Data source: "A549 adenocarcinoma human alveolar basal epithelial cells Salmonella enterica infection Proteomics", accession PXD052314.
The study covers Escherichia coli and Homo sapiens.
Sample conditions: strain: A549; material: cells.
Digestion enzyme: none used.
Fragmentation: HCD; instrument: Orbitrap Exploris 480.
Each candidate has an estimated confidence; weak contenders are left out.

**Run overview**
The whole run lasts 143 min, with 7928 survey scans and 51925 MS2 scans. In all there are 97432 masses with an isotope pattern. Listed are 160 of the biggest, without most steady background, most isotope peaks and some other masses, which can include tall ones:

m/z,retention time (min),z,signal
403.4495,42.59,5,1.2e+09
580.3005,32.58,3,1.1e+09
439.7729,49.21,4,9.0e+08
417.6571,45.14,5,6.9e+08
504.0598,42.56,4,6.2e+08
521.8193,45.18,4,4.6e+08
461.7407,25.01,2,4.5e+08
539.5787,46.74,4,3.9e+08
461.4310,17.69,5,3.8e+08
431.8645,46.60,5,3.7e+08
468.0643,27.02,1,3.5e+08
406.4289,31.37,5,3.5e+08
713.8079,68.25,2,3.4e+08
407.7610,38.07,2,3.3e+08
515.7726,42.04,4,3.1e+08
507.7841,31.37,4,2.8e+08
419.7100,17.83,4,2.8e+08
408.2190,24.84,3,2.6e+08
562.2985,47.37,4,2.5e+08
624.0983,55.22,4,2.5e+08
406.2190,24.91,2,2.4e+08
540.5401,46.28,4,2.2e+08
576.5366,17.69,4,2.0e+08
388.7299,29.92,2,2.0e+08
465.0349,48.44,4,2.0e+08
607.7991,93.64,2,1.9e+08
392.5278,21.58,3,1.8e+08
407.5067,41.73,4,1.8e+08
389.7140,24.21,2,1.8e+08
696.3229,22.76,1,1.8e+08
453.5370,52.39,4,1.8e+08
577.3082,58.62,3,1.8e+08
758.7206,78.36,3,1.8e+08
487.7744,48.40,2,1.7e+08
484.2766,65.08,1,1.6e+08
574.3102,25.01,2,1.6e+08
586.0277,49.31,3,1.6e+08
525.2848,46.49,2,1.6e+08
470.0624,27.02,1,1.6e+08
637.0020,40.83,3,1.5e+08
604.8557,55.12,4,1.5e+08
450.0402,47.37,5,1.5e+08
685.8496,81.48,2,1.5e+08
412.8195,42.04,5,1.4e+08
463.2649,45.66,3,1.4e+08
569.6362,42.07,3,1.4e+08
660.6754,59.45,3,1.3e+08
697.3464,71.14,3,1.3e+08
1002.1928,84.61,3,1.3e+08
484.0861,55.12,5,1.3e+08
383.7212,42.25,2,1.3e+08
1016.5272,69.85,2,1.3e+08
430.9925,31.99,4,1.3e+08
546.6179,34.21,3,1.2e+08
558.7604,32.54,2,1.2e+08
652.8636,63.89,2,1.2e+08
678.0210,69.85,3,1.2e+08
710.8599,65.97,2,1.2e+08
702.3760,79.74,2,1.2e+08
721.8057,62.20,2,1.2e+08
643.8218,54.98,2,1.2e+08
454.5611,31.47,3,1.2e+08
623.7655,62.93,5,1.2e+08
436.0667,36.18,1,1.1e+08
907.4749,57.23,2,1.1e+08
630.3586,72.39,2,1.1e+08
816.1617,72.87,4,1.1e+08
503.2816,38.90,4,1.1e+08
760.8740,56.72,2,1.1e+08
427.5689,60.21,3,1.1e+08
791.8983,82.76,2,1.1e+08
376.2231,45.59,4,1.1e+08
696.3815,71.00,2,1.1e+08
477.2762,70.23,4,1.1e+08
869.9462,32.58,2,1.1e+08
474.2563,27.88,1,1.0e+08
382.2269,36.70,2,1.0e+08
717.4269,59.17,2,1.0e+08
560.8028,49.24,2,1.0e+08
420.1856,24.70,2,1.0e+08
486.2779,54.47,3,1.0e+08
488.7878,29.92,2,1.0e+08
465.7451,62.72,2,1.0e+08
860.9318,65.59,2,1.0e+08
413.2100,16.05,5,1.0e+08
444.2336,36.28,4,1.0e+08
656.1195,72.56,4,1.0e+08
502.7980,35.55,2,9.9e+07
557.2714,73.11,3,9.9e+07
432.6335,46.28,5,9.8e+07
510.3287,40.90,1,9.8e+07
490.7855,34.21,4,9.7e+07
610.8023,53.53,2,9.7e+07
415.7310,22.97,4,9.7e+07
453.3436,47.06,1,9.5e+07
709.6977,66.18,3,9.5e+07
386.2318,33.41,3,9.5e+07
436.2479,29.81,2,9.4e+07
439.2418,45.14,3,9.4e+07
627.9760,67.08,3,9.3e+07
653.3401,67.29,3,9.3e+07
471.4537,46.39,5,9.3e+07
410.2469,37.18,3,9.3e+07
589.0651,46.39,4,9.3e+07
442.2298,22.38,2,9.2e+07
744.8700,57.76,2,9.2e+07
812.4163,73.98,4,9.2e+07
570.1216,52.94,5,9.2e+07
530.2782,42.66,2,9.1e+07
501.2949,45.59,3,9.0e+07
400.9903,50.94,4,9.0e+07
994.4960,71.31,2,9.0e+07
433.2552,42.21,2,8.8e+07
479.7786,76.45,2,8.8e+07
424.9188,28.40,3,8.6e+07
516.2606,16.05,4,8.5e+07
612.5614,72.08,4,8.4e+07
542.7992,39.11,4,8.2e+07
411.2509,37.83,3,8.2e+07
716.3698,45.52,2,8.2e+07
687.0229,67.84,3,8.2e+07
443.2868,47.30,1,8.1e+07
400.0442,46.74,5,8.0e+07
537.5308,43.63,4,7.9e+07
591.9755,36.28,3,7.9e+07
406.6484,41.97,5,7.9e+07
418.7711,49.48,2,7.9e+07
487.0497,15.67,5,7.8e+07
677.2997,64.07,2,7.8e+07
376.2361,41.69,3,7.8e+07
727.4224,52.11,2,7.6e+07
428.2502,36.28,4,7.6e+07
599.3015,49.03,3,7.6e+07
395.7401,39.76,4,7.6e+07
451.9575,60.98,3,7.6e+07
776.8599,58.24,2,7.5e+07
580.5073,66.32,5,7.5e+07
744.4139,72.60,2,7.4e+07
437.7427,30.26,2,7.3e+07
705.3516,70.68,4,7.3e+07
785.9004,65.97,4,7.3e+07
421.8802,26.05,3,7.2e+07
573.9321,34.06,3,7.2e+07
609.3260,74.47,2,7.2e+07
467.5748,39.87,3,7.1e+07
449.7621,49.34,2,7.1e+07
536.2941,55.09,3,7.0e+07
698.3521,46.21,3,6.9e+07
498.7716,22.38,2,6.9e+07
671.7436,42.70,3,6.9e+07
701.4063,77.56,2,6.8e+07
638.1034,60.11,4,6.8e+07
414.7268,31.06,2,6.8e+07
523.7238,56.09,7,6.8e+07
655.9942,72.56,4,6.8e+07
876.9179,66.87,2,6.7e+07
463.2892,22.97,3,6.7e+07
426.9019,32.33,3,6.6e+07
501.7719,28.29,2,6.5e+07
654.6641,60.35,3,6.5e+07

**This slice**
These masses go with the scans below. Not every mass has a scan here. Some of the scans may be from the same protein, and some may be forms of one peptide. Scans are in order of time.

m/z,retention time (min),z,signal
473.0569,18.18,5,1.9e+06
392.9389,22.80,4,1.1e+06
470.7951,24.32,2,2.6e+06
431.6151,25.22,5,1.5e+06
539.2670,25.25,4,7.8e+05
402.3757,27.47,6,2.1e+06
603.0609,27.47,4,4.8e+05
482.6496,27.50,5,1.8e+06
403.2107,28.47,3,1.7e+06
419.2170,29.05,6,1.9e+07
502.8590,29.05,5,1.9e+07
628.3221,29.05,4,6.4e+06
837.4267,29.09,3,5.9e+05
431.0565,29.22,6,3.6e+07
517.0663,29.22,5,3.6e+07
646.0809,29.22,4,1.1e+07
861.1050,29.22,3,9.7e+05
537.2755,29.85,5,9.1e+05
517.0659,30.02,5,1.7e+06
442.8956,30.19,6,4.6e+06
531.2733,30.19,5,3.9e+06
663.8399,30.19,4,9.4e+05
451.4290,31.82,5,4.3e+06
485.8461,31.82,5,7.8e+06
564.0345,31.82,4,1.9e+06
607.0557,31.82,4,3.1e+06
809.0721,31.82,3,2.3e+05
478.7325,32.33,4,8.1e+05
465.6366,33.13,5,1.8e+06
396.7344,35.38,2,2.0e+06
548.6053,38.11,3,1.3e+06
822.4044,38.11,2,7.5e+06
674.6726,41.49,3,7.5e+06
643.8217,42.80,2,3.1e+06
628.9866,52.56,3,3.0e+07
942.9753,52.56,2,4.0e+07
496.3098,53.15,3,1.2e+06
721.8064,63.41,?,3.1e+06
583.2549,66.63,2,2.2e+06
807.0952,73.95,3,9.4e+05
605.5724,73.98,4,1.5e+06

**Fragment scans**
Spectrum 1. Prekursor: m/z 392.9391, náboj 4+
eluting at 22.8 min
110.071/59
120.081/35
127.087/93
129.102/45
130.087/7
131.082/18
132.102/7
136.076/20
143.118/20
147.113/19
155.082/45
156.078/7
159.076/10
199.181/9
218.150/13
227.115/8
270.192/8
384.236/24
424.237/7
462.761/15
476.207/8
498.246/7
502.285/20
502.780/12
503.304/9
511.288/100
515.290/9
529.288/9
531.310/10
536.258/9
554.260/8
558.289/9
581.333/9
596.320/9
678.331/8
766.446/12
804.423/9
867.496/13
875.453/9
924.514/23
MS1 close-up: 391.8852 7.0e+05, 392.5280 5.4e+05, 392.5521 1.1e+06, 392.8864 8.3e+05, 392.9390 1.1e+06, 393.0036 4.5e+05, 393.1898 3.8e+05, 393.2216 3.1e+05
Marked peaks:
- y2, 227.12
- y8++, 476.21
- b2, 270.19
- b3, 384.24
- b4, 531.31
- b2-NH3++, 127.09
- immonium H, 110.07
- immonium F, 120.08
- immonium Y, 136.08
Likeliest peptide: RLNFSHGTHEYHA (prob. 0.90)
Protein: Pyruvate kinase PKM (PKM, P14618)

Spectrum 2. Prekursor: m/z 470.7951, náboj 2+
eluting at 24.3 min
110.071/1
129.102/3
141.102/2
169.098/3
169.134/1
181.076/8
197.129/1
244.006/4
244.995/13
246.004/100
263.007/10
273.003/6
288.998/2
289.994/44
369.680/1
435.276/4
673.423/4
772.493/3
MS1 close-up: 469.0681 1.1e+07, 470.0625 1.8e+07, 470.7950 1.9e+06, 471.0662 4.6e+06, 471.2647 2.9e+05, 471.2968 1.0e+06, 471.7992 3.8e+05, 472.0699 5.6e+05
Marked peaks:
- y6, 673.42
- y7, 772.49
- y8++, 435.28
- b2, 169.10
- a2, 141.10
Likeliest peptide: APVGVEKKL (prob. 0.90)
Protein: Cytoplasmic dynein 1 light intermediate chain 2 (DYNC1LI2, O43237)

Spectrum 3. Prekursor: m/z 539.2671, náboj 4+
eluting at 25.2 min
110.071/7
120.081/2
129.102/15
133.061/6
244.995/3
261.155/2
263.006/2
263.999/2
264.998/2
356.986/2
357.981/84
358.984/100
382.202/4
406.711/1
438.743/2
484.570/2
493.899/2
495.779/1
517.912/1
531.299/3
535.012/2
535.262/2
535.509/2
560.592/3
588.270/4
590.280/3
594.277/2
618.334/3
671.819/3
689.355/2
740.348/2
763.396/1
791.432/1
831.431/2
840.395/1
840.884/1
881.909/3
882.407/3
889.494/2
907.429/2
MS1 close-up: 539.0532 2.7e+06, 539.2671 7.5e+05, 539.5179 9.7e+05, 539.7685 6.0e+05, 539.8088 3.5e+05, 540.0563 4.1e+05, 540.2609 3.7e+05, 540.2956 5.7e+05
Marked peaks:
- y1, 133.06
- y2, 261.16
- b4, 531.30
- b5, 618.33
- b7++, 406.71
- b10++, 590.28
- b11++, 671.82
- b12++, 740.35
- b12+++, 493.90
- b14++, 840.40
- b14+++, 560.59
- b15+++, 594.28
- b15-H2O++, 881.91
- b15-NH3++, 882.41
- precursor-NH3++++, 535.01
- immonium H, 110.07
- immonium F, 120.08
- precursor-NH3++++ 13C, 535.26
- precursor-NH3++++ 13C2, 535.51
Likeliest peptide: RLNFSHGTHEYHAETIKN (prob. 0.99)
Protein: Pyruvate kinase PKM (PKM, P14618)

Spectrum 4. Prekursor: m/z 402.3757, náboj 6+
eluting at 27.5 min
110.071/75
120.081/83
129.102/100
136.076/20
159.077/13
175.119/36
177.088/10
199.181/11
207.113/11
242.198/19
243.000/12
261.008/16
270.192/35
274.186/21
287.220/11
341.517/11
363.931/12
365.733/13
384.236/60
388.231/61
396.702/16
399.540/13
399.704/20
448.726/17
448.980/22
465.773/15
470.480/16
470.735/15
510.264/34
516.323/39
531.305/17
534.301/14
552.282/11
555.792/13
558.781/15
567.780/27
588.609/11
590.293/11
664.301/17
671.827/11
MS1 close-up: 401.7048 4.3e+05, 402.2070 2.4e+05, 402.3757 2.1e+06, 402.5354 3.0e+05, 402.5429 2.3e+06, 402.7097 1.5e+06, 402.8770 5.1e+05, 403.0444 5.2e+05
Compared with scan 3, this peptide measures about 255.17 Da heavier. Recurring here: scan 3's b4, b10++ and b11++. Shifted by that mass: that scan's y1 to 388.23 (y3 here), y2 to 516.32 (y4 here).
Marked peaks:
- y1, 175.12
- y2, 274.19
- y3, 388.23
- y4, 516.32
- y6++, 365.73
- y8++, 465.77
- y9++, 534.30
- y14+++, 552.28
- b2, 270.19
- b3, 384.24
- b4, 531.31
- b10++, 590.29
- b11++, 671.83
- b8-NH3++, 448.73
- a2, 242.20
- precursor-NH3^6, 399.54
- int GT, 159.08
- immonium H, 110.07
- immonium F, 120.08
- immonium Y, 136.08
- precursor-NH3^6 13C, 399.70
Likeliest peptide: RLNFSHGTHEYHAETIKNVR (prob. 0.99)
Protein: Pyruvate kinase PKM (PKM, P14618)

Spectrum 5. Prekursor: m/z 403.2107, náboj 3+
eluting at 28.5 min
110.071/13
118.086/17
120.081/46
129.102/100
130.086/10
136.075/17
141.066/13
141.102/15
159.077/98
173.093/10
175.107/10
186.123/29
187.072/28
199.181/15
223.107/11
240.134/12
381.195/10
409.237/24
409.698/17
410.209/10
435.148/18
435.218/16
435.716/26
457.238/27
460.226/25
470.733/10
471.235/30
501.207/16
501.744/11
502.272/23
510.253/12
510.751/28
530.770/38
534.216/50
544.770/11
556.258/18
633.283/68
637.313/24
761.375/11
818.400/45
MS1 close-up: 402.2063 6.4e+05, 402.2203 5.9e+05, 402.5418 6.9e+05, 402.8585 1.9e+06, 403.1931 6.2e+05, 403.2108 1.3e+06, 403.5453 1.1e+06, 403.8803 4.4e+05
Marked peaks:
- b4, 502.27
- b9++, 510.25
- b2-H2O, 240.13
- b9-NH3++, 501.74
Likeliest peptide: KEMIKSGMNVA (prob. 0.60) or none of these (prob. 0.40)
Protein: Pyruvate kinase PKM (PKM, P14618), if the peptide is right

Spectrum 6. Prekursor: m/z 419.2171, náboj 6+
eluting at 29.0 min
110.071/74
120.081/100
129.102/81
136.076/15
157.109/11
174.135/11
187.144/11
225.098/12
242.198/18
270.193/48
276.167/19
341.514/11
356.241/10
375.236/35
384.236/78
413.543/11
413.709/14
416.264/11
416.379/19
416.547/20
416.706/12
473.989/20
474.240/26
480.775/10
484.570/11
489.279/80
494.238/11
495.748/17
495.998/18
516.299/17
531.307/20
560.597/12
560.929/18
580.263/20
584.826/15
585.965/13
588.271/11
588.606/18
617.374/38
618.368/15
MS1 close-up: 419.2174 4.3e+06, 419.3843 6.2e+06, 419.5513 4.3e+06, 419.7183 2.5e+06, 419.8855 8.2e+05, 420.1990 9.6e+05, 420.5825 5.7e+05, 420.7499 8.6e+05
Compared with scan 4, this peptide measures about 101.05 Da heavier. Shared peaks include that scan's b2, b3 and b4. Shifted by that mass, divided by the ion's charge: scan 4's y1 to 276.17 (y2 here), y2 to 375.24 (y3 here), y3 to 489.28 (y4 here), y4 to 617.37 (y5 here), y8++ to 516.30 (y9++ here).
Marked peaks:
- y2, 276.17
- y3, 375.24
- y4, 489.28
- y5, 617.37
- y8++, 480.78
- y9++, 516.30
- y10++, 584.83
- y15+++, 585.97
- b2, 270.19
- b3, 384.24
- b4, 531.31
- b14+++, 560.60
- a2, 242.20
- a3, 356.24
- precursor-NH3^6, 416.38
- int SH, 225.10
- immonium H, 110.07
- immonium F, 120.08
- immonium Y, 136.08
- precursor-NH3^6 13C, 416.55
- b14+++ 13C, 560.93
Likeliest peptide: RLNFSHGTHEYHAETIKNVRT (prob. 0.99)
Protein: Pyruvate kinase PKM (PKM, P14618)

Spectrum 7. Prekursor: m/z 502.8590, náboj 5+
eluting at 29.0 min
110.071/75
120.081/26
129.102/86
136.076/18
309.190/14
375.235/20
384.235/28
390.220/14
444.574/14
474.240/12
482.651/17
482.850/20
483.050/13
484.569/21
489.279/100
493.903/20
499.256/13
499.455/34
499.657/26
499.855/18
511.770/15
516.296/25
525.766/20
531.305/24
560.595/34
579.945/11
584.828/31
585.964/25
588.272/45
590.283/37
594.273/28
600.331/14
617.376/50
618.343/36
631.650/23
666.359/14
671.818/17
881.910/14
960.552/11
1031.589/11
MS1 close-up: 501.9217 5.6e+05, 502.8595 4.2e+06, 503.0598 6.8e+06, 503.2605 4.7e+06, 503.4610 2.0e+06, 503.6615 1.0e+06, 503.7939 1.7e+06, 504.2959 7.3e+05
Same neutral mass as scan 6, in a different charge state and at about the same time. The peaks in common include that scan's b4, b14+++, y3, y4, y5, y9++, y10++ and y15+++.
Marked peaks:
- y3, 375.24
- y4, 489.28
- y5, 617.38
- y5++, 309.19
- y8, 960.55
- y9, 1031.59
- y9++, 516.30
- y10++, 584.83
- y10+++, 390.22
- y11++, 666.36
- y11+++, 444.57
- y15+++, 585.96
- y16+++, 631.65
- b3, 384.24
- b4, 531.31
- b5, 618.34
- b9++, 525.77
- b10++, 590.28
- b11++, 671.82
- b12+++, 493.90
- b14+++, 560.60
- b15+++, 594.27
- b5-H2O, 600.33
- b15-H2O++, 881.91
- precursor-H2O^5, 499.26
- precursor-NH3^5, 499.46
- immonium H, 110.07
- immonium F, 120.08
- immonium Y, 136.08
- precursor-NH3^5 13C, 499.66
- precursor-NH3^5 13C2, 499.86
Likeliest peptide: RLNFSHGTHEYHAETIKNVRT (prob. 0.99)
Protein: Pyruvate kinase PKM (PKM, P14618)

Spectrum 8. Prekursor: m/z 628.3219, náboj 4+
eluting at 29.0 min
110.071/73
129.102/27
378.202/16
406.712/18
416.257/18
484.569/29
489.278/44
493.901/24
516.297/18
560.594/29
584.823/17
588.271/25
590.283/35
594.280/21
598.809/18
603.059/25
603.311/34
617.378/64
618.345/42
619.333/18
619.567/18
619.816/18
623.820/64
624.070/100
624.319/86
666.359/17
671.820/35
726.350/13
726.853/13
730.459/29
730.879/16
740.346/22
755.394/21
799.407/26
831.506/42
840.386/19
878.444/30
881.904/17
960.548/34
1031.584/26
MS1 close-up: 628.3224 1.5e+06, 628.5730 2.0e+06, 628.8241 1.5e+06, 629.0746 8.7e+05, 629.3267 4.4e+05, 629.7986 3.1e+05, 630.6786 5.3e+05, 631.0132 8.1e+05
Same neutral mass as scan 7, at another charge and at about the same time. The peaks in common include scan 7's b15+++, y4, y5, y8, y9, y9++, y10++ and y11++.
Marked peaks:
- y4, 489.28
- y5, 617.38
- y6, 730.46
- y7, 831.51
- y7++, 416.26
- y8, 960.55
- y9, 1031.58
- y9++, 516.30
- y10++, 584.82
- y11++, 666.36
- y12++, 730.88
- y13++, 799.41
- y15++, 878.44
- b6, 755.39
- b6++, 378.20
- b7++, 406.71
- b10++, 590.28
- b11++, 671.82
- b12++, 740.35
- b12+++, 493.90
- b14++, 840.39
- b14+++, 560.59
- b15+++, 594.28
- b15-H2O++, 881.90
- precursor-H2O++++, 623.82
- precursor-NH3++++, 624.07
- immonium H, 110.07
- precursor-NH3++++ 13C, 624.32
Likeliest peptide: RLNFSHGTHEYHAETIKNVRT (prob. 0.99)
Protein: Pyruvate kinase PKM (PKM, P14618)

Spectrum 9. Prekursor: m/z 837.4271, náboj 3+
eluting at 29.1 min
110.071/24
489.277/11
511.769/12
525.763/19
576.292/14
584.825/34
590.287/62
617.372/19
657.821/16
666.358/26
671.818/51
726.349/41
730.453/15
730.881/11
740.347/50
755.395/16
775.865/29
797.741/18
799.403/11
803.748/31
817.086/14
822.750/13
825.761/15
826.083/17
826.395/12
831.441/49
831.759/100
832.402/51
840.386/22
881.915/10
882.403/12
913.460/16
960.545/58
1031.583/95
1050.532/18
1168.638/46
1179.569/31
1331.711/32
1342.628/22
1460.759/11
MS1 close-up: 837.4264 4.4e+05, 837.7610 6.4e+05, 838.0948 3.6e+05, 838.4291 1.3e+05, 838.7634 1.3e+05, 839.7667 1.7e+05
Same neutral mass as scan 6, in a different charge state and at about the same time. Shared peaks include that scan's y4, y5 and y10++.
Marked peaks:
- y4, 489.28
- y5, 617.37
- y6, 730.45
- y8, 960.55
- y9, 1031.58
- y10, 1168.64
- y10++, 584.83
- y11, 1331.71
- y11++, 666.36
- y12, 1460.76
- y12++, 730.88
- y13++, 799.40
- b6, 755.40
- b8, 913.46
- b9, 1050.53
- b9++, 525.76
- b10, 1179.57
- b10++, 590.29
- b11, 1342.63
- b11++, 671.82
- b12++, 740.35
- b13++, 775.87
- b14++, 840.39
- b15-H2O++, 881.92
- b15-NH3++, 882.40
- precursor-NH3+++, 831.76
- immonium H, 110.07
Likeliest peptide: RLNFSHGTHEYHAETIKNVRT (prob. 0.99)
Protein: Pyruvate kinase PKM (PKM, P14618)

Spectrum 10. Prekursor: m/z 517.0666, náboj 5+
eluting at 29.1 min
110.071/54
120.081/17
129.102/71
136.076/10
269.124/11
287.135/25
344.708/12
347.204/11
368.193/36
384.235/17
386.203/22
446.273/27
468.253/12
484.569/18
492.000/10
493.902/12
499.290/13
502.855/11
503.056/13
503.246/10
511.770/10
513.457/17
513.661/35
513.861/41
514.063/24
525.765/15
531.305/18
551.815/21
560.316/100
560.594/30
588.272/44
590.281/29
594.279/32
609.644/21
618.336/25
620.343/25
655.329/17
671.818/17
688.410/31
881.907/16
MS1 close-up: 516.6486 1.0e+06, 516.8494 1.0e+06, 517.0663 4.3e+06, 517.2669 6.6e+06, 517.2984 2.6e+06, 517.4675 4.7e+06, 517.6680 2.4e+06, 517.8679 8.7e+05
Against scan 9, the neutral mass is about 71.04 Da heavier. Shared peaks include scan 9's b9++, b10++ and b11++. Moved by the same mass, divided by the ion's charge: scan 9's y4 to 560.32 (y5 here), y5 to 688.41 (y6 here), y10++ to 620.34 (y11++ here).
Marked peaks:
- y3, 347.20
- y4, 446.27
- y5, 560.32
- y6, 688.41
- y6++, 344.71
- y10++, 551.82
- y11++, 620.34
- y12+++, 468.25
- y16+++, 609.64
- y17+++, 655.33
- b3, 384.24
- b4, 531.31
- b5, 618.34
- b9++, 525.77
- b10++, 590.28
- b11++, 671.82
- b12+++, 493.90
- b14+++, 560.59
- b15+++, 594.28
- b15-H2O++, 881.91
- precursor-NH3^5, 513.66
- immonium H, 110.07
- immonium F, 120.08
- immonium Y, 136.08
- precursor-NH3^5 13C, 513.86
- precursor-NH3^5 13C2, 514.06
Likeliest peptide: RLNFSHGTHEYHAETIKNVRTA (prob. 0.99)
Protein: Pyruvate kinase PKM (PKM, P14618)

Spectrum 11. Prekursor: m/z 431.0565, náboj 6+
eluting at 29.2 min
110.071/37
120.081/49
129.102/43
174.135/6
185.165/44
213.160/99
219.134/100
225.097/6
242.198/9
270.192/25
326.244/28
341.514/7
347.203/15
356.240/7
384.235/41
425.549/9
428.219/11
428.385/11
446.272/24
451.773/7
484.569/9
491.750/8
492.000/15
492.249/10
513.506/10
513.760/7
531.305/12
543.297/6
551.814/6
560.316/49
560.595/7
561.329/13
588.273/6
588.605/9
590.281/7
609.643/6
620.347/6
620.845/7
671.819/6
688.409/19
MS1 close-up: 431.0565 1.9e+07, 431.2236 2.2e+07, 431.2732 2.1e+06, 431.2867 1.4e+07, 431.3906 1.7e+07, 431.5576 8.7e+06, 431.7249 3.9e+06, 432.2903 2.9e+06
The same neutral mass as scan 10, at another charge and at about the same time. The peaks in common include that scan's b14+++, y3, y4, y5, y6, y10++, y11++ and y16+++.
Marked peaks:
- y3, 347.20
- y4, 446.27
- y5, 560.32
- y6, 688.41
- y8++, 451.77
- y10++, 551.81
- y11++, 620.35
- y16+++, 609.64
- b2, 270.19
- b3, 384.24
- b4, 531.31
- b10++, 590.28
- b11++, 671.82
- b14+++, 560.60
- a2, 242.20
- a3, 356.24
- precursor-NH3^6, 428.22
- int SH, 225.10
- immonium H, 110.07
- immonium F, 120.08
- precursor-NH3^6 13C, 428.39
- y11++ 13C, 620.85
Likeliest peptide: RLNFSHGTHEYHAETIKNVRTA (prob. 0.99)
Protein: Pyruvate kinase PKM (PKM, P14618)

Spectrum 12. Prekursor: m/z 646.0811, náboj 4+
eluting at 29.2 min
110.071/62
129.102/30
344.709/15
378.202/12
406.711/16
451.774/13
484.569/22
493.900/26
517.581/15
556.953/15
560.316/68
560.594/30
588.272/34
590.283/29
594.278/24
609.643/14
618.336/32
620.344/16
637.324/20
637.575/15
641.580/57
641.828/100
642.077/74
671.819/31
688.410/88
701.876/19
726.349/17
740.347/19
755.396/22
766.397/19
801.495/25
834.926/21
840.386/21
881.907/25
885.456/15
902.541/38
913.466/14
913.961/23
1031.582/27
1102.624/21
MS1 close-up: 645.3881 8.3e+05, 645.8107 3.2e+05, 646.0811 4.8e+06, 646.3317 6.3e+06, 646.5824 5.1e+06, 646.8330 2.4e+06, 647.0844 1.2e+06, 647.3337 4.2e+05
The same neutral mass as scan 11, in a different charge state and at about the same time. Shared peaks include that scan's b10++, b11++, b14+++, y5, y6, y8++, y11++ and y16+++.
Marked peaks:
- y5, 560.32
- y6, 688.41
- y6++, 344.71
- y7, 801.50
- y8, 902.54
- y8++, 451.77
- y9, 1031.58
- y10, 1102.62
- y11++, 620.34
- y12++, 701.88
- y13++, 766.40
- y14++, 834.93
- y14+++, 556.95
- y15++, 885.46
- y16++, 913.96
- y16+++, 609.64
- b5, 618.34
- b6, 755.40
- b6++, 378.20
- b7++, 406.71
- b8, 913.47
- b10++, 590.28
- b11++, 671.82
- b12++, 740.35
- b12+++, 493.90
- b13+++, 517.58
- b14++, 840.39
- b14+++, 560.59
- b15+++, 594.28
- b15-H2O++, 881.91
- precursor-H2O++++, 641.58
- precursor-NH3++++, 641.83
- immonium H, 110.07
- precursor-NH3++++ 13C, 642.08
Likeliest peptide: RLNFSHGTHEYHAETIKNVRTA (prob. 0.99)
Protein: Pyruvate kinase PKM (PKM, P14618)

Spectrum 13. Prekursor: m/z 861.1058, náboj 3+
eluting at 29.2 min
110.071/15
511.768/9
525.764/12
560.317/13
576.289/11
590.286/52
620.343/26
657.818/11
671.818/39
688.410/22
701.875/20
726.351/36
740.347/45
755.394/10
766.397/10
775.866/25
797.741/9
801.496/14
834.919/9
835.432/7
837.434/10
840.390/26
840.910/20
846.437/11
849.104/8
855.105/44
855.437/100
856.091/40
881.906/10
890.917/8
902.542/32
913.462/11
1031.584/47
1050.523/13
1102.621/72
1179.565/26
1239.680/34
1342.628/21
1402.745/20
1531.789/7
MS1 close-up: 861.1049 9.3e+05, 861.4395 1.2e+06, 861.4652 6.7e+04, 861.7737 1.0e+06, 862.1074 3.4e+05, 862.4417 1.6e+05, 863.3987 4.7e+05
Same neutral mass as scan 11, at another charge and at about the same time. Shared peaks include that scan's b10++, b11++, y5, y6 and y11++.
Marked peaks:
- y5, 560.32
- y6, 688.41
- y7, 801.50
- y8, 902.54
- y9, 1031.58
- y10, 1102.62
- y11, 1239.68
- y11++, 620.34
- y12, 1402.75
- y12++, 701.88
- y13, 1531.79
- y13++, 766.40
- y14++, 834.92
- b6, 755.39
- b8, 913.46
- b9, 1050.52
- b9++, 525.76
- b10, 1179.57
- b10++, 590.29
- b11, 1342.63
- b11++, 671.82
- b12++, 740.35
- b13++, 775.87
- b14++, 840.39
- b15++, 890.92
- b15-H2O++, 881.91
- precursor-H2O+++, 855.11
- precursor-NH3+++, 855.44
- immonium H, 110.07
Likeliest peptide: RLNFSHGTHEYHAETIKNVRTA (prob. 0.99)
Protein: Pyruvate kinase PKM (PKM, P14618)

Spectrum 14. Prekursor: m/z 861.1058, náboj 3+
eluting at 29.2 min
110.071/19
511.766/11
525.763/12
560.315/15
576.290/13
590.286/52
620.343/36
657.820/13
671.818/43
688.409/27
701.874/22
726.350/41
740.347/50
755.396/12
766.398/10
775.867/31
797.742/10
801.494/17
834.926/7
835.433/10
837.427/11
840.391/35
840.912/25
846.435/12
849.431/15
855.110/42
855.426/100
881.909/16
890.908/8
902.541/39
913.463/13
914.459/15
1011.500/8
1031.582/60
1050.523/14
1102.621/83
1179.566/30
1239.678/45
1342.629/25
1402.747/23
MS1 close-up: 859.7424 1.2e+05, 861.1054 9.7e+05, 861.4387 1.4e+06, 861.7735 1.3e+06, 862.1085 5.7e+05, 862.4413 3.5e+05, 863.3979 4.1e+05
Same precursor as scan 13 and at about the same time. Shared peaks include scan 13's y9, y10, y11, y11++, y12, y12++, y13++ and y14++.
Marked peaks:
- y5, 560.32
- y6, 688.41
- y7, 801.49
- y8, 902.54
- y9, 1031.58
- y10, 1102.62
- y11, 1239.68
- y11++, 620.34
- y12, 1402.75
- y12++, 701.87
- y13++, 766.40
- y14++, 834.93
- b6, 755.40
- b8, 913.46
- b9, 1050.52
- b9++, 525.76
- b10, 1179.57
- b10++, 590.29
- b11, 1342.63
- b11++, 671.82
- b12++, 740.35
- b13++, 775.87
- b14++, 840.39
- b15++, 890.91
- b17++, 1011.50
- b15-H2O++, 881.91
- precursor-H2O+++, 855.11
- precursor-NH3+++, 855.43
- immonium H, 110.07
- y14++ 13C, 835.43
Likeliest peptide: RLNFSHGTHEYHAETIKNVRTA (prob. 0.99)
Protein: Pyruvate kinase PKM (PKM, P14618)

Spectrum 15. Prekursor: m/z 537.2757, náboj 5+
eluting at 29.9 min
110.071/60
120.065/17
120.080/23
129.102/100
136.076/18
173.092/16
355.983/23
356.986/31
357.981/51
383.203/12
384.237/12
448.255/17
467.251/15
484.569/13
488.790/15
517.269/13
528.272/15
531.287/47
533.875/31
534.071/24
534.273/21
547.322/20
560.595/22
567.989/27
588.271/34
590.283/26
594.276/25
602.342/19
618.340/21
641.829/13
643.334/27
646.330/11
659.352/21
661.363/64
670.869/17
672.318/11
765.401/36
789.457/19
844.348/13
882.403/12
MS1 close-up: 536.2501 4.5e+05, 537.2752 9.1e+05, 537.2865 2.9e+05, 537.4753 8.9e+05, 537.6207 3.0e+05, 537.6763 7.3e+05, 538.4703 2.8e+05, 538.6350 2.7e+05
Compared with scan 10, this peptide measures about 101.05 Da heavier. Shared peaks include scan 10's b3, b5, b10++, b14+++ and b15+++. Shifted by that mass, divided by the ion's charge: that scan's y3 to 448.26 (y4 here), y4 to 547.32 (y5 here), y5 to 661.36 (y6 here), y6 to 789.46 (y7 here), y10++ to 602.34 (y11++ here).
Marked peaks:
- y1, 120.07
- y4, 448.26
- y5, 547.32
- y6, 661.36
- y7, 789.46
- y11++, 602.34
- y12++, 670.87
- y17+++, 643.33
- b3, 384.24
- b5, 618.34
- b10++, 590.28
- b14+++, 560.60
- b15+++, 594.28
- y2-H2O, 173.09
- b15-NH3++, 882.40
- precursor-NH3^5, 533.88
- immonium H, 110.07
- immonium F, 120.08
- immonium Y, 136.08
- precursor-NH3^5 13C, 534.07
- precursor-NH3^5 13C2, 534.27
Likeliest peptide: RLNFSHGTHEYHAETIKNVRTAT (prob. 0.99)
Protein: Pyruvate kinase PKM (PKM, P14618)

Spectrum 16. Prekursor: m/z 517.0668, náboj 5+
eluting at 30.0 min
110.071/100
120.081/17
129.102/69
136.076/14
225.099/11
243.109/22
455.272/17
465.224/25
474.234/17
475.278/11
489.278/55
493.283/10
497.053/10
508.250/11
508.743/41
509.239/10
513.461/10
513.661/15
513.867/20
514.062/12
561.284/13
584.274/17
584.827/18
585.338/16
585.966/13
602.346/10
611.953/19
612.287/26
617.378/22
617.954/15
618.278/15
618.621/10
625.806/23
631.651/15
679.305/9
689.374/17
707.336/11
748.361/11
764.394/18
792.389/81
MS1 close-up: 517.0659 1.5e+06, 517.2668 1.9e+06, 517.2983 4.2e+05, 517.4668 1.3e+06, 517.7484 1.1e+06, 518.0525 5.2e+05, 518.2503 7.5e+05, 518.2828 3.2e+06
Relative to scan 9, the neutral mass is about 71.04 Da heavier. Shared peaks include scan 9's y4, y5 and y10++. Moved by the same mass, divided by the ion's charge: scan 9's b9++ to 561.28 (b10++ here), b10++ to 625.81 (b11++ here), b11++ to 707.34 (b12++ here).
Marked peaks:
- y4, 489.28
- y5, 617.38
- y10++, 584.83
- y15+++, 585.97
- y16+++, 631.65
- b4, 455.27
- b5, 602.35
- b6, 689.37
- b10++, 561.28
- b11++, 625.81
- b12++, 707.34
- b15+++, 584.27
- b16+++, 617.95
- precursor-H2O^5, 513.46
- precursor-NH3^5, 513.66
- int SH, 225.10
- immonium H, 110.07
- immonium F, 120.08
- immonium Y, 136.08
Likeliest peptide: ARLNFSHGTHEYHAETIKNVRT (prob. 0.99)
Protein: Pyruvate kinase PKM (PKM, P14618)

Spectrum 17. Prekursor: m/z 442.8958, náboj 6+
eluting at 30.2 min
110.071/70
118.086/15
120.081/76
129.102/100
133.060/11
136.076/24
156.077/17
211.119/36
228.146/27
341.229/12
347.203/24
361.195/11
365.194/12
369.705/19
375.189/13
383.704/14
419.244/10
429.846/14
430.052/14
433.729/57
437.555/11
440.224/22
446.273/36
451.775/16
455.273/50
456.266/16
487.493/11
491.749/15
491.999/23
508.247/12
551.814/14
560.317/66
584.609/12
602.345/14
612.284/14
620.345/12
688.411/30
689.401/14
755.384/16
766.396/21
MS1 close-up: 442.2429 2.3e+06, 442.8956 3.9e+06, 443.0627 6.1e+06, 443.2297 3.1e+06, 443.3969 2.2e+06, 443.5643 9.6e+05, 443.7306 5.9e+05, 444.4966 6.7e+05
Against scan 16, this peptide measures about 71.03 Da heavier. Recurring here: that scan's b4 and b5. Shifted by that mass, divided by the ion's charge: scan 16's y4 to 560.32 (y5 here), y5 to 688.41 (y6 here), y10++ to 620.35 (y11++ here).
Marked peaks:
- y3, 347.20
- y4, 446.27
- y5, 560.32
- y6, 688.41
- y8++, 451.78
- y10++, 551.81
- y11++, 620.35
- y13++, 766.40
- b2, 228.15
- b3, 341.23
- b4, 455.27
- b5, 602.35
- b2-NH3, 211.12
- immonium H, 110.07
- immonium F, 120.08
- immonium Y, 136.08
Likeliest peptide: ARLNFSHGTHEYHAETIKNVRTA (prob. 0.99)
Protein: Pyruvate kinase PKM (PKM, P14618)

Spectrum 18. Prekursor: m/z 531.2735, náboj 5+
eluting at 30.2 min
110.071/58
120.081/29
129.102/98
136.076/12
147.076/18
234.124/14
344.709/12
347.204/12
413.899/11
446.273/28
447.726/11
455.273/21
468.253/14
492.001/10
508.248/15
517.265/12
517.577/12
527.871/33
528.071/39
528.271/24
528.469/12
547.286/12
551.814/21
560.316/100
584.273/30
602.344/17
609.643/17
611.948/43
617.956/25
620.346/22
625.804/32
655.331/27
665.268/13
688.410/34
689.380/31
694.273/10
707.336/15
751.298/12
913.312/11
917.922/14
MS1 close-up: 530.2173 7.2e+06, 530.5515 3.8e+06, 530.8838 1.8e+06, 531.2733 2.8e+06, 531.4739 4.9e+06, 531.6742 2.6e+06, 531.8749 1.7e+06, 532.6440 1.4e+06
Same neutral mass as scan 17, at another charge and at about the same time. Shared peaks include that scan's b4, b5, y3, y4, y5, y6, y10++ and y11++.
Marked peaks:
- y3, 347.20
- y4, 446.27
- y5, 560.32
- y6, 688.41
- y6++, 344.71
- y10++, 551.81
- y11++, 620.35
- y11+++, 413.90
- y12+++, 468.25
- y16+++, 609.64
- y17+++, 655.33
- b4, 455.27
- b5, 602.34
- b6, 689.38
- b11++, 625.80
- b12++, 707.34
- b13+++, 517.58
- b15+++, 584.27
- b16+++, 617.96
- b16-NH3++, 917.92
- precursor-NH3^5, 527.87
- immonium H, 110.07
- immonium F, 120.08
- immonium Y, 136.08
- precursor-NH3^5 13C, 528.07
- precursor-NH3^5 13C2, 528.27
- precursor-NH3^5 13C3, 528.47
Likeliest peptide: ARLNFSHGTHEYHAETIKNVRTA (prob. 0.99)
Protein: Pyruvate kinase PKM (PKM, P14618)

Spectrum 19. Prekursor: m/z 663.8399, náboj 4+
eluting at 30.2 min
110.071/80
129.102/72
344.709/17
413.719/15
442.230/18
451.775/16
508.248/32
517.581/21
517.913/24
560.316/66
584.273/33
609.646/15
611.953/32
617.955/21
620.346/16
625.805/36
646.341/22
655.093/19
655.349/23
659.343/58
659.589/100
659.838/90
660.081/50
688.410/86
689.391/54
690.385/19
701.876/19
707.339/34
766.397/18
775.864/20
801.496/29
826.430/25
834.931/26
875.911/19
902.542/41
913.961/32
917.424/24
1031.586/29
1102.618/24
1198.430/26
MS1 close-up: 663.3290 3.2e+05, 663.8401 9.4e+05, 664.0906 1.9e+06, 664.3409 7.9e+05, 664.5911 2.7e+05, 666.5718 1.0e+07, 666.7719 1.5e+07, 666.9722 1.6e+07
Same neutral mass as scan 18, in a different charge state and at about the same time. Shared peaks include scan 18's b13+++, b15+++, b16+++, y5, y6, y6++, y11++ and y16+++.
Marked peaks:
- y5, 560.32
- y6, 688.41
- y6++, 344.71
- y7, 801.50
- y8, 902.54
- y8++, 451.78
- y9, 1031.59
- y10, 1102.62
- y11++, 620.35
- y12++, 701.88
- y13++, 766.40
- y14++, 834.93
- y16++, 913.96
- y16+++, 609.65
- b7, 826.43
- b7++, 413.72
- b8++, 442.23
- b11++, 625.81
- b12++, 707.34
- b13++, 775.86
- b13+++, 517.58
- b15++, 875.91
- b15+++, 584.27
- b16+++, 617.96
- b16-H2O++, 917.42
- precursor-H2O++++, 659.34
- precursor-NH3++++, 659.59
- immonium H, 110.07
- b13+++ 13C, 517.91
- precursor-NH3++++ 13C, 659.84
Likeliest peptide: ARLNFSHGTHEYHAETIKNVRTA (prob. 0.99)
Protein: Pyruvate kinase PKM (PKM, P14618)

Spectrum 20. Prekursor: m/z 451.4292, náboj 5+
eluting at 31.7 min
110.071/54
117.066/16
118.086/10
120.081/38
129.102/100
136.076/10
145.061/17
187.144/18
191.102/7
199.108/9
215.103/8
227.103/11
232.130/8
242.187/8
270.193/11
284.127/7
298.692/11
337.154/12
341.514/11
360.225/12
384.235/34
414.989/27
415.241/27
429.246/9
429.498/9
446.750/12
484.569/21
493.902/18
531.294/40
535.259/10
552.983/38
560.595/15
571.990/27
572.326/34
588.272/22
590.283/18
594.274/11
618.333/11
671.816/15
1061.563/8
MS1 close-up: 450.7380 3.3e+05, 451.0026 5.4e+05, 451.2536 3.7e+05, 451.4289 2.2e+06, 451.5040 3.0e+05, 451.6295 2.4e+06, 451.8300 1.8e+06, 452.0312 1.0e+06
Against scan 3, this peptide measures about 99.07 Da heavier. The peaks in common include that scan's b5, b10++, b11++, b12+++, b14+++ and b15+++. Shifted by that mass: that scan's y1 to 232.13 (y2 here), y2 to 360.23 (y3 here).
Marked peaks:
- y1, 118.09
- y2, 232.13
- y3, 360.23
- b2, 270.19
- b3, 384.24
- b5, 618.33
- b10++, 590.28
- b11++, 671.82
- b12+++, 493.90
- b14+++, 560.60
- b15+++, 594.27
- y2-NH3, 215.10
- immonium H, 110.07
- immonium F, 120.08
- immonium Y, 136.08
Likeliest peptide: RLNFSHGTHEYHAETIKNV (prob. 0.99)
Protein: Pyruvate kinase PKM (PKM, P14618)

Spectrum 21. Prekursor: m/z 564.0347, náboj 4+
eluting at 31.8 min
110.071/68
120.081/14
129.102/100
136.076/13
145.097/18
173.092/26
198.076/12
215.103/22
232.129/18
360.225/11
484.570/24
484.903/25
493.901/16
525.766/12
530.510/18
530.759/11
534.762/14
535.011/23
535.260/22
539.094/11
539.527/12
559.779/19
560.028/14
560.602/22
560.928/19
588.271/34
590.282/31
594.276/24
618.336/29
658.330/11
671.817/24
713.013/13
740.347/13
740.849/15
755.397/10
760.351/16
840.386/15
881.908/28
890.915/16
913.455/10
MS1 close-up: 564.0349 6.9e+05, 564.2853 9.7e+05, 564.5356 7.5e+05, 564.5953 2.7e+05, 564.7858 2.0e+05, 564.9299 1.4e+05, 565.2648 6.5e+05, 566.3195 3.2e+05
Same neutral mass as scan 20, in a different charge state and at about the same time. The peaks in common include scan 20's b5, b10++, b11++, b12+++, b15+++, y2 and y3.
Marked peaks:
- y2, 232.13
- y3, 360.23
- b5, 618.34
- b6, 755.40
- b8, 913.46
- b9++, 525.77
- b10++, 590.28
- b11++, 671.82
- b12++, 740.35
- b12+++, 493.90
- b14++, 840.39
- b15++, 890.92
- b15+++, 594.28
- y2-NH3, 215.10
- b15-H2O++, 881.91
- precursor-NH3++++, 559.78
- immonium H, 110.07
- immonium F, 120.08
- immonium Y, 136.08
- precursor-NH3++++ 13C, 560.03
- b12++ 13C, 740.85
Likeliest peptide: RLNFSHGTHEYHAETIKNV (prob. 0.99)
Protein: Pyruvate kinase PKM (PKM, P14618)

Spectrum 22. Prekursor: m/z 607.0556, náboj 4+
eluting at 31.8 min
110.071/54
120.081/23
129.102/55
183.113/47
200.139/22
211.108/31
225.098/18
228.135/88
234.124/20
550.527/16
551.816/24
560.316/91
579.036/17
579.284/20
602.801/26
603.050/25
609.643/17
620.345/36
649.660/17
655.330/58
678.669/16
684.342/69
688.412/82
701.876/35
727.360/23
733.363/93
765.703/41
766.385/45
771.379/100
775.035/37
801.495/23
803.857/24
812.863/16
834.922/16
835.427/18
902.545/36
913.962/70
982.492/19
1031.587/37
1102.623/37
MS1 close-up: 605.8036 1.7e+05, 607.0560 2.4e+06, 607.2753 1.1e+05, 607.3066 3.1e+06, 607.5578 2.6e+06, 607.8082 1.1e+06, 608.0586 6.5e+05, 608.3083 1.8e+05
Relative to scan 12, this peptide measures about 156.10 Da lighter. Recurring here: scan 12's y8, y9, y10, y11++, y12++, y14++, y16++ and y16+++.
Marked peaks:
- y5, 560.32
- y6, 688.41
- y7, 801.50
- y8, 902.55
- y9, 1031.59
- y10, 1102.62
- y10++, 551.82
- y11++, 620.35
- y12++, 701.88
- y14++, 834.92
- y16++, 913.96
- y16+++, 609.64
- y17++, 982.49
- y17+++, 655.33
- y18+++, 684.34
- y19+++, 733.36
- y20+++, 771.38
- b2, 228.14
- b14++, 812.86
- b2-NH3, 211.11
- b14-H2O++, 803.86
- a2, 200.14
- precursor-NH3++++, 602.80
- int SH, 225.10
- immonium H, 110.07
- immonium F, 120.08
- precursor-NH3++++ 13C, 603.05
- y14++ 13C, 835.43
Likeliest peptide: LNFSHGTHEYHAETIKNVRTA (prob. 0.99)
Protein: Pyruvate kinase PKM (PKM, P14618)

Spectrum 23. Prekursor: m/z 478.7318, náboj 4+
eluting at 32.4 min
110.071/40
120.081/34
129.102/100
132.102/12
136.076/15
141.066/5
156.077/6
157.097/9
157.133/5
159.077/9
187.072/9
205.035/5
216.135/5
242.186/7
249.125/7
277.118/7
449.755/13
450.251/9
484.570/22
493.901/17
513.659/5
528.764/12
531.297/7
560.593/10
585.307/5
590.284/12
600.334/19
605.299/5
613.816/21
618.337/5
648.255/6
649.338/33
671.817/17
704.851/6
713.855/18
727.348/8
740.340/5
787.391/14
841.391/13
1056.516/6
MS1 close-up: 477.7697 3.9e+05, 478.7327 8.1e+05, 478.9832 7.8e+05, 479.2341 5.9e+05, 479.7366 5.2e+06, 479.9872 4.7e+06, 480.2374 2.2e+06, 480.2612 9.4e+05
Compared with scan 3, this peptide measures about 242.14 Da lighter. The peaks in common include scan 3's b4, b5, b10++, b11++, b12++, b12+++ and b14+++.
Marked peaks:
- y1, 132.10
- b4, 531.30
- b5, 618.34
- b10++, 590.28
- b11++, 671.82
- b12++, 740.34
- b12+++, 493.90
- b14+++, 560.59
- b5-H2O, 600.33
- immonium H, 110.07
- immonium F, 120.08
- immonium Y, 136.08
Likeliest peptide: RLNFSHGTHEYHAETI (prob. 0.90)
Protein: Pyruvate kinase PKM (PKM, P14618)

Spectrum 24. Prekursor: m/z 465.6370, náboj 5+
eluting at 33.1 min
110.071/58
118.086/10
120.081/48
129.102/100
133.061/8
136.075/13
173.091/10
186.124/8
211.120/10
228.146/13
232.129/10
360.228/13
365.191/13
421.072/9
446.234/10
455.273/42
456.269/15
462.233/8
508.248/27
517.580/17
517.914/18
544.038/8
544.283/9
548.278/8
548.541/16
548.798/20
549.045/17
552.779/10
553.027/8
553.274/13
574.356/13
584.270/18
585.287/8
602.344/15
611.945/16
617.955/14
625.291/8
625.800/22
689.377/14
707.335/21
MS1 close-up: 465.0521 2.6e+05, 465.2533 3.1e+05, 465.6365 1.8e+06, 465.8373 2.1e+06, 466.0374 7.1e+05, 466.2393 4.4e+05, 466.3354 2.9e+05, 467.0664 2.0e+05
Compared with scan 21, the neutral mass is about 71.04 Da heavier. The peaks in common include that scan's y2 and y3. Shifted by that mass, divided by the ion's charge: scan 21's b5 to 689.38 (b6 here), b10++ to 625.80 (b11++ here), b11++ to 707.34 (b12++ here), b12+++ to 517.58 (b13+++ here), b15+++ to 617.96 (b16+++ here).
Marked peaks:
- y1, 118.09
- y2, 232.13
- y3, 360.23
- y5, 574.36
- b2, 228.15
- b4, 455.27
- b5, 602.34
- b6, 689.38
- b11++, 625.80
- b12++, 707.34
- b13+++, 517.58
- b15+++, 584.27
- b16+++, 617.96
- b2-NH3, 211.12
- precursor-NH3^5, 462.23
- immonium H, 110.07
- immonium F, 120.08
- immonium Y, 136.08
- b13+++ 13C, 517.91
Likeliest peptide: ARLNFSHGTHEYHAETIKNV (prob. 0.99)
Protein: Pyruvate kinase PKM (PKM, P14618)

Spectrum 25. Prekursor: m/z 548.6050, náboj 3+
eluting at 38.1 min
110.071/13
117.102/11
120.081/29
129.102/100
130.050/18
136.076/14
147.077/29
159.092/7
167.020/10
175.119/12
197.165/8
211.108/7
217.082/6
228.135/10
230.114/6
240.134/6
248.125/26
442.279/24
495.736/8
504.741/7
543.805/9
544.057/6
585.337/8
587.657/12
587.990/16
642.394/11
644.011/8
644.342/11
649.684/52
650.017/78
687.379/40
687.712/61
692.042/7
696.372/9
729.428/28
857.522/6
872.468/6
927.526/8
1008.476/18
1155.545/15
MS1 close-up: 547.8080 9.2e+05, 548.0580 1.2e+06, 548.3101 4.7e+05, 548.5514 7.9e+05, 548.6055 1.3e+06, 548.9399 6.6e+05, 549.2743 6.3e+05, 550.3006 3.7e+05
Marked peaks:
- y1, 147.08
- y2, 248.13
- b1, 130.05
- b10, 1008.48
- b10++, 504.74
- b11, 1155.55
- y2-H2O, 230.11
- b2-H2O, 240.13
- b10-H2O++, 495.74
- immonium H, 110.07
- immonium F, 120.08
Likeliest peptide: [Acetyl]-SKPHSEAGTAFIQTQ (prob. 0.90)
Protein: Pyruvate kinase PKM (PKM, P14618)

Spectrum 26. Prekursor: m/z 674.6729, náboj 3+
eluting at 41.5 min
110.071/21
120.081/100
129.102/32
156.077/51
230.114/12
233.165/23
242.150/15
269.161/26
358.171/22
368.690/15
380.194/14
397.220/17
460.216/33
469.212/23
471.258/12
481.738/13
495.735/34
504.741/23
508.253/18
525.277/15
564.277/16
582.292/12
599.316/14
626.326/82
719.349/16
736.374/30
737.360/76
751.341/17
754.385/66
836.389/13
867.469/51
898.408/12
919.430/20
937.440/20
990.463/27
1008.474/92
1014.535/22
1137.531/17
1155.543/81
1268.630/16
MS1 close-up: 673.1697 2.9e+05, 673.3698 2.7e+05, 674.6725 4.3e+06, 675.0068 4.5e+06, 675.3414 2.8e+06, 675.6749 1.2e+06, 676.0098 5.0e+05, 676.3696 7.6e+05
Compared with scan 25, the neutral mass is about 378.20 Da heavier. The peaks in common include that scan's b10, b10++ and b11. Moved by the same mass: that scan's y1 to 525.28 (y4 here), y2 to 626.33 (y5 here).
Marked peaks:
- y1, 156.08
- y2, 269.16
- y3, 397.22
- y4, 525.28
- y5, 626.33
- y6, 754.39
- y7, 867.47
- y8, 1014.54
- b8, 836.39
- b9, 937.44
- b10, 1008.47
- b10++, 504.74
- b11, 1155.54
- b12, 1268.63
- y3-NH3, 380.19
- y4-NH3, 508.25
- y6-H2O, 736.37
- y6-NH3, 737.36
- y6-H2O++, 368.69
- b9-H2O, 919.43
- b9-H2O++, 460.22
- b10-H2O, 990.46
- b10-H2O++, 495.74
- b11-H2O, 1137.53
- int QT, 230.11
- int IQ, 242.15
- int QTQ, 358.17
- int IQTQ, 471.26
- immonium H, 110.07
- immonium F, 120.08
Likeliest peptide: [Acetyl]-SKPHSEAGTAFIQTQQLH (prob. 0.80) or SK[Acetyl]PHSEAGTAFIQTQQLH (prob. 0.20)
Protein: Pyruvate kinase PKM (PKM, P14618)

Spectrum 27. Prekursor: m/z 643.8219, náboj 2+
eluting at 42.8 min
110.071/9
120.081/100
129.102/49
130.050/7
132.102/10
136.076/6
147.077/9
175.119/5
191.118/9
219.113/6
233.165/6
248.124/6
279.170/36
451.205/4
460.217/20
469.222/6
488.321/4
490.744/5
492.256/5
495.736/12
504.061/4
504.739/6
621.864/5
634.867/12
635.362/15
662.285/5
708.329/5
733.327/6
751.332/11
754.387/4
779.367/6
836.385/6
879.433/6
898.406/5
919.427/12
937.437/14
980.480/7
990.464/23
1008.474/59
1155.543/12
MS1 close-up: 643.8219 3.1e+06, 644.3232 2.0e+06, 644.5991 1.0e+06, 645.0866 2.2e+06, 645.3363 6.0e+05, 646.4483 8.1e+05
Against scan 25, the neutral mass is about 357.16 Da lighter. The peaks in common include scan 25's b1, b10, b10++ and b11.
Marked peaks:
- y1, 132.10
- y2, 279.17
- b1, 130.05
- b4, 492.26
- b6, 708.33
- b7, 779.37
- b8, 836.39
- b9, 937.44
- b9++, 469.22
- b10, 1008.47
- b10++, 504.74
- b11, 1155.54
- b9-H2O, 919.43
- b9-H2O++, 460.22
- b10-H2O, 990.46
- b10-H2O++, 495.74
- a10, 980.48
- int AF-CO, 191.12
- int AF, 219.11
- immonium H, 110.07
- immonium F, 120.08
Likeliest peptide: [Acetyl]-SKPHSEAGTAFI (prob. 0.98)
Protein: Pyruvate kinase PKM (PKM, P14618)

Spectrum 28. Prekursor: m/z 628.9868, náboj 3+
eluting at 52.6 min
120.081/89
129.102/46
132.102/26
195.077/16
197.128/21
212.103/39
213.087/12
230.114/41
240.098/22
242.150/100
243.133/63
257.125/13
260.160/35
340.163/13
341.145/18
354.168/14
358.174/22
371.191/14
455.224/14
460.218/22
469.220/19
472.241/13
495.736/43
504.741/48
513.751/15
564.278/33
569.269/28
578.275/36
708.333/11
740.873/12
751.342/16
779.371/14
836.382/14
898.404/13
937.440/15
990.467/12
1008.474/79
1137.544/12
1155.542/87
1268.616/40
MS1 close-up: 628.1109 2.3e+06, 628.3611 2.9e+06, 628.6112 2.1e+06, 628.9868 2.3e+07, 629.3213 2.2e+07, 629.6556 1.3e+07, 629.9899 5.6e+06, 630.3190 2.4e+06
Compared with scan 25, this peptide measures about 241.15 Da heavier. The peaks in common include that scan's b10, b10++ and b11.
Marked peaks:
- y1, 132.10
- y2, 260.16
- b6, 708.33
- b7, 779.37
- b8, 836.38
- b9, 937.44
- b9++, 469.22
- b10, 1008.47
- b10++, 504.74
- b11, 1155.54
- b11++, 578.28
- b12, 1268.62
- y2-H2O, 242.15
- y2-NH3, 243.13
- y3-NH3, 371.19
- y4-NH3, 472.24
- b9-H2O++, 460.22
- b10-H2O, 990.47
- b10-H2O++, 495.74
- b11-H2O, 1137.54
- b11-H2O++, 569.27
- int QT-H2O, 212.10
- int QT, 230.11
- int QQ, 257.13
- int QTQ-H2O, 340.16
- int QTQ, 358.17
- immonium F, 120.08
Likeliest peptide: [Acetyl]-SKPHSEAGTAFIQTQQL (prob. 0.99)
Protein: Pyruvate kinase PKM (PKM, P14618)

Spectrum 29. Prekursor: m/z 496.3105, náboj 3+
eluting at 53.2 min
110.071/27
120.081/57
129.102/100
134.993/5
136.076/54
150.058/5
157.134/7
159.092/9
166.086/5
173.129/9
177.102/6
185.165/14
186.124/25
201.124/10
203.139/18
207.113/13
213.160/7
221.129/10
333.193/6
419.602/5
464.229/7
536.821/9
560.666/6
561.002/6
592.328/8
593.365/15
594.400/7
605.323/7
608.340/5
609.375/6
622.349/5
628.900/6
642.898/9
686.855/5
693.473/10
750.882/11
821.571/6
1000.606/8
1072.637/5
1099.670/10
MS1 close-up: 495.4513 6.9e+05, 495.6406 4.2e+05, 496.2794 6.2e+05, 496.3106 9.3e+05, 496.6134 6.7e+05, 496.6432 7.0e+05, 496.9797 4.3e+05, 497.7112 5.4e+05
Marked peaks:
- y2, 203.14
- b2, 186.12
- b3, 333.19
- b4, 464.23
- b5, 592.33
- b10, 1072.64
- b10++, 536.82
- b11++, 593.37
- b12++, 642.90
- int PGKVVL, 594.40
- immonium F, 120.08
Likeliest peptide: GKFMKPGKVVLVLA (prob. 0.99)
Protein: Large ribosomal subunit protein eL27 (RPL27, P61353)

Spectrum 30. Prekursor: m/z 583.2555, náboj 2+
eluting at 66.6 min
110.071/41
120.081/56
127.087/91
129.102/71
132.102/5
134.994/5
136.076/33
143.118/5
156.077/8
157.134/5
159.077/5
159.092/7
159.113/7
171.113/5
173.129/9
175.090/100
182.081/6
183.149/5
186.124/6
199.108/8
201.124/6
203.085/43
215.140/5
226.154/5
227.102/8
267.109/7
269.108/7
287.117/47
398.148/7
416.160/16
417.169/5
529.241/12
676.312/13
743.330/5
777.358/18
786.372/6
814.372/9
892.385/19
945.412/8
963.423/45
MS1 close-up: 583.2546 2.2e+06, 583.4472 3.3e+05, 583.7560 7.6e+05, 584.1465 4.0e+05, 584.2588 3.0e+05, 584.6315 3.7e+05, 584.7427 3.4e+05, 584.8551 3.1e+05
Marked peaks:
- y2, 287.12
- y3, 416.16
- y4, 529.24
- y5, 676.31
- y6, 777.36
- y7, 892.39
- y8, 963.42
- b2, 203.09
- y2-H2O, 269.11
- y3-H2O, 398.15
- y8-H2O, 945.41
- a2, 175.09
- int EH, 267.11
- immonium H, 110.07
- immonium F, 120.08
Likeliest peptide: AMADTFLEHM (prob. 0.99)
Protein: Pyruvate kinase PKM (PKM, P14618)

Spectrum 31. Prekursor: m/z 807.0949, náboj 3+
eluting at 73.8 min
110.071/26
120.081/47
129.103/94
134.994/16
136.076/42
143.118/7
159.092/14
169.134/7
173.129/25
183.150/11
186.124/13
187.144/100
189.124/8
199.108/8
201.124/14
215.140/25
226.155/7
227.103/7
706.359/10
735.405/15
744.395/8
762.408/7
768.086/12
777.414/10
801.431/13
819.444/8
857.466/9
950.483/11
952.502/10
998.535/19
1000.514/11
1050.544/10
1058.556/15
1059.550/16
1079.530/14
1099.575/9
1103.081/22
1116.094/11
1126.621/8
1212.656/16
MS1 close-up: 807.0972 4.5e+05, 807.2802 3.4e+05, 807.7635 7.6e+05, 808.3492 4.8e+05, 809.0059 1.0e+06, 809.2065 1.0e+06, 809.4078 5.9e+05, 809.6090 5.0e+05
Marked peaks:
- y2, 189.12
- y7, 706.36
- y8, 819.44
- y9, 950.48
- y10, 1079.53
- y21++, 1103.08
- b2, 215.14
- b10, 998.54
- b11, 1099.58
- b12, 1212.66
- b14++, 735.41
- b16++, 857.47
- b21++, 1116.09
- b20-NH3++, 1050.54
- a2, 187.14
- precursor-NH3+++, 801.43
Likeliest peptide: TIGPASRSVETLKEMIKSGMNVA (prob. 0.90)
Protein: Pyruvate kinase PKM (PKM, P14618)

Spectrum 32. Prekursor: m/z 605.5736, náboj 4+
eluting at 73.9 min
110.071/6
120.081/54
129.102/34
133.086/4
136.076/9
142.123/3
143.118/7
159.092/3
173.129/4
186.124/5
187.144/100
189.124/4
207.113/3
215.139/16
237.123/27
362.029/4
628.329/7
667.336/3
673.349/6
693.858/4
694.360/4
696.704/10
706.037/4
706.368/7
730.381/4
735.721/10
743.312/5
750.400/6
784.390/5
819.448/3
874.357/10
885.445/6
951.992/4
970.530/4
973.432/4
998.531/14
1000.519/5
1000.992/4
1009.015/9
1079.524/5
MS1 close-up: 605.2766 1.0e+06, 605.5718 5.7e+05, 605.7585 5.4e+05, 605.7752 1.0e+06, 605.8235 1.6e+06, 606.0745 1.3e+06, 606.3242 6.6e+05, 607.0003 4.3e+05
The same neutral mass as scan 31, at another charge and at about the same time. Recurring here: that scan's b2, b10, y2, y7, y8 and y10.
Marked peaks:
- y2, 189.12
- y7, 706.37
- y8, 819.45
- y10, 1079.52
- y21+++, 735.72
- b2, 215.14
- b10, 998.53
- a2, 187.14
- a10, 970.53
Likeliest peptide: TIGPASRSVETLKEMIKSGMNVA (prob. 0.90)
Protein: Pyruvate kinase PKM (PKM, P14618)

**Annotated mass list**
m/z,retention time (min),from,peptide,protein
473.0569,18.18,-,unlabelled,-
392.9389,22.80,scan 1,RLNFSHGTHEYHA,PKM
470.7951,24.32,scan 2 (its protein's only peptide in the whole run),APVGVEKKL,DYNC1LI2 (rests on one peptide)
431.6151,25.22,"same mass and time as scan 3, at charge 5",RLNFSHGTHEYHAETIKN,PKM
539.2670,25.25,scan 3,RLNFSHGTHEYHAETIKN,PKM
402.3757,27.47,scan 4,RLNFSHGTHEYHAETIKNVR,PKM
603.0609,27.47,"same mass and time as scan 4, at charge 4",RLNFSHGTHEYHAETIKNVR,PKM
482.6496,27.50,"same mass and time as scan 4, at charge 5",RLNFSHGTHEYHAETIKNVR,PKM
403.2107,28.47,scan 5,KEMIKSGMNVA (uncertain),"PKM, if the peptide is right"
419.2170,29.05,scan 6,RLNFSHGTHEYHAETIKNVRT,PKM
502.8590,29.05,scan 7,RLNFSHGTHEYHAETIKNVRT,PKM
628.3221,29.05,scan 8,RLNFSHGTHEYHAETIKNVRT,PKM
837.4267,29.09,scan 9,RLNFSHGTHEYHAETIKNVRT,PKM
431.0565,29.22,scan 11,RLNFSHGTHEYHAETIKNVRTA,PKM
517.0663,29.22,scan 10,RLNFSHGTHEYHAETIKNVRTA,PKM
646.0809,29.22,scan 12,RLNFSHGTHEYHAETIKNVRTA,PKM
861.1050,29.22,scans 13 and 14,RLNFSHGTHEYHAETIKNVRTA,PKM
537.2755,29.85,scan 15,RLNFSHGTHEYHAETIKNVRTAT,PKM
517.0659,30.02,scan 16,ARLNFSHGTHEYHAETIKNVRT,PKM
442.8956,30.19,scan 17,ARLNFSHGTHEYHAETIKNVRTA,PKM
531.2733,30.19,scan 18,ARLNFSHGTHEYHAETIKNVRTA,PKM
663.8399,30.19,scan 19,ARLNFSHGTHEYHAETIKNVRTA,PKM
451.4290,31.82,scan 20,RLNFSHGTHEYHAETIKNV,PKM
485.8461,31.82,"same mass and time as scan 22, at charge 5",LNFSHGTHEYHAETIKNVRTA,PKM
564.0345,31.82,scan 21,RLNFSHGTHEYHAETIKNV,PKM
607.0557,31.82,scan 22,LNFSHGTHEYHAETIKNVRTA,PKM
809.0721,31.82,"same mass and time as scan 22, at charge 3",LNFSHGTHEYHAETIKNVRTA,PKM
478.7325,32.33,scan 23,RLNFSHGTHEYHAETI,PKM
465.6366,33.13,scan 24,ARLNFSHGTHEYHAETIKNV,PKM
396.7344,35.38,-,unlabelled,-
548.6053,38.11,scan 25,[Acetyl]-SKPHSEAGTAFIQTQ,PKM
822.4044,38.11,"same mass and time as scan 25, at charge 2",[Acetyl]-SKPHSEAGTAFIQTQ,PKM
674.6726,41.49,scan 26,[Acetyl]-SKPHSEAGTAFIQTQQLH (site uncertain),PKM
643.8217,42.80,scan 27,[Acetyl]-SKPHSEAGTAFI,PKM
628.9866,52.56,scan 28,[Acetyl]-SKPHSEAGTAFIQTQQL,PKM
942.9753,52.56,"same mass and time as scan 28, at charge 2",[Acetyl]-SKPHSEAGTAFIQTQQL,PKM
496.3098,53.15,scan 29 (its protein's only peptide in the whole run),GKFMKPGKVVLVLA,RPL27 (rests on one peptide)
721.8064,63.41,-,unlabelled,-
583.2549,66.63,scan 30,AMADTFLEHM,PKM
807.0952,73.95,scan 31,TIGPASRSVETLKEMIKSGMNVA,PKM
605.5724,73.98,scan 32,TIGPASRSVETLKEMIKSGMNVA,PKM

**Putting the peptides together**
- Scans 1, 3, 4, 6, 7, 8, 9, 10, 11, 12, 13, 14, 15, 16, 17, 18, 19, 20, 21, 22, 23, 24, 25, 26, 27, 28, 30, 31 and 32: 18 peptides of Pyruvate kinase PKM (PKM, P14618). These scans cover residues 2-19, 21-30 and 50-95 of its 531 residues. Scan 5 may belong here too.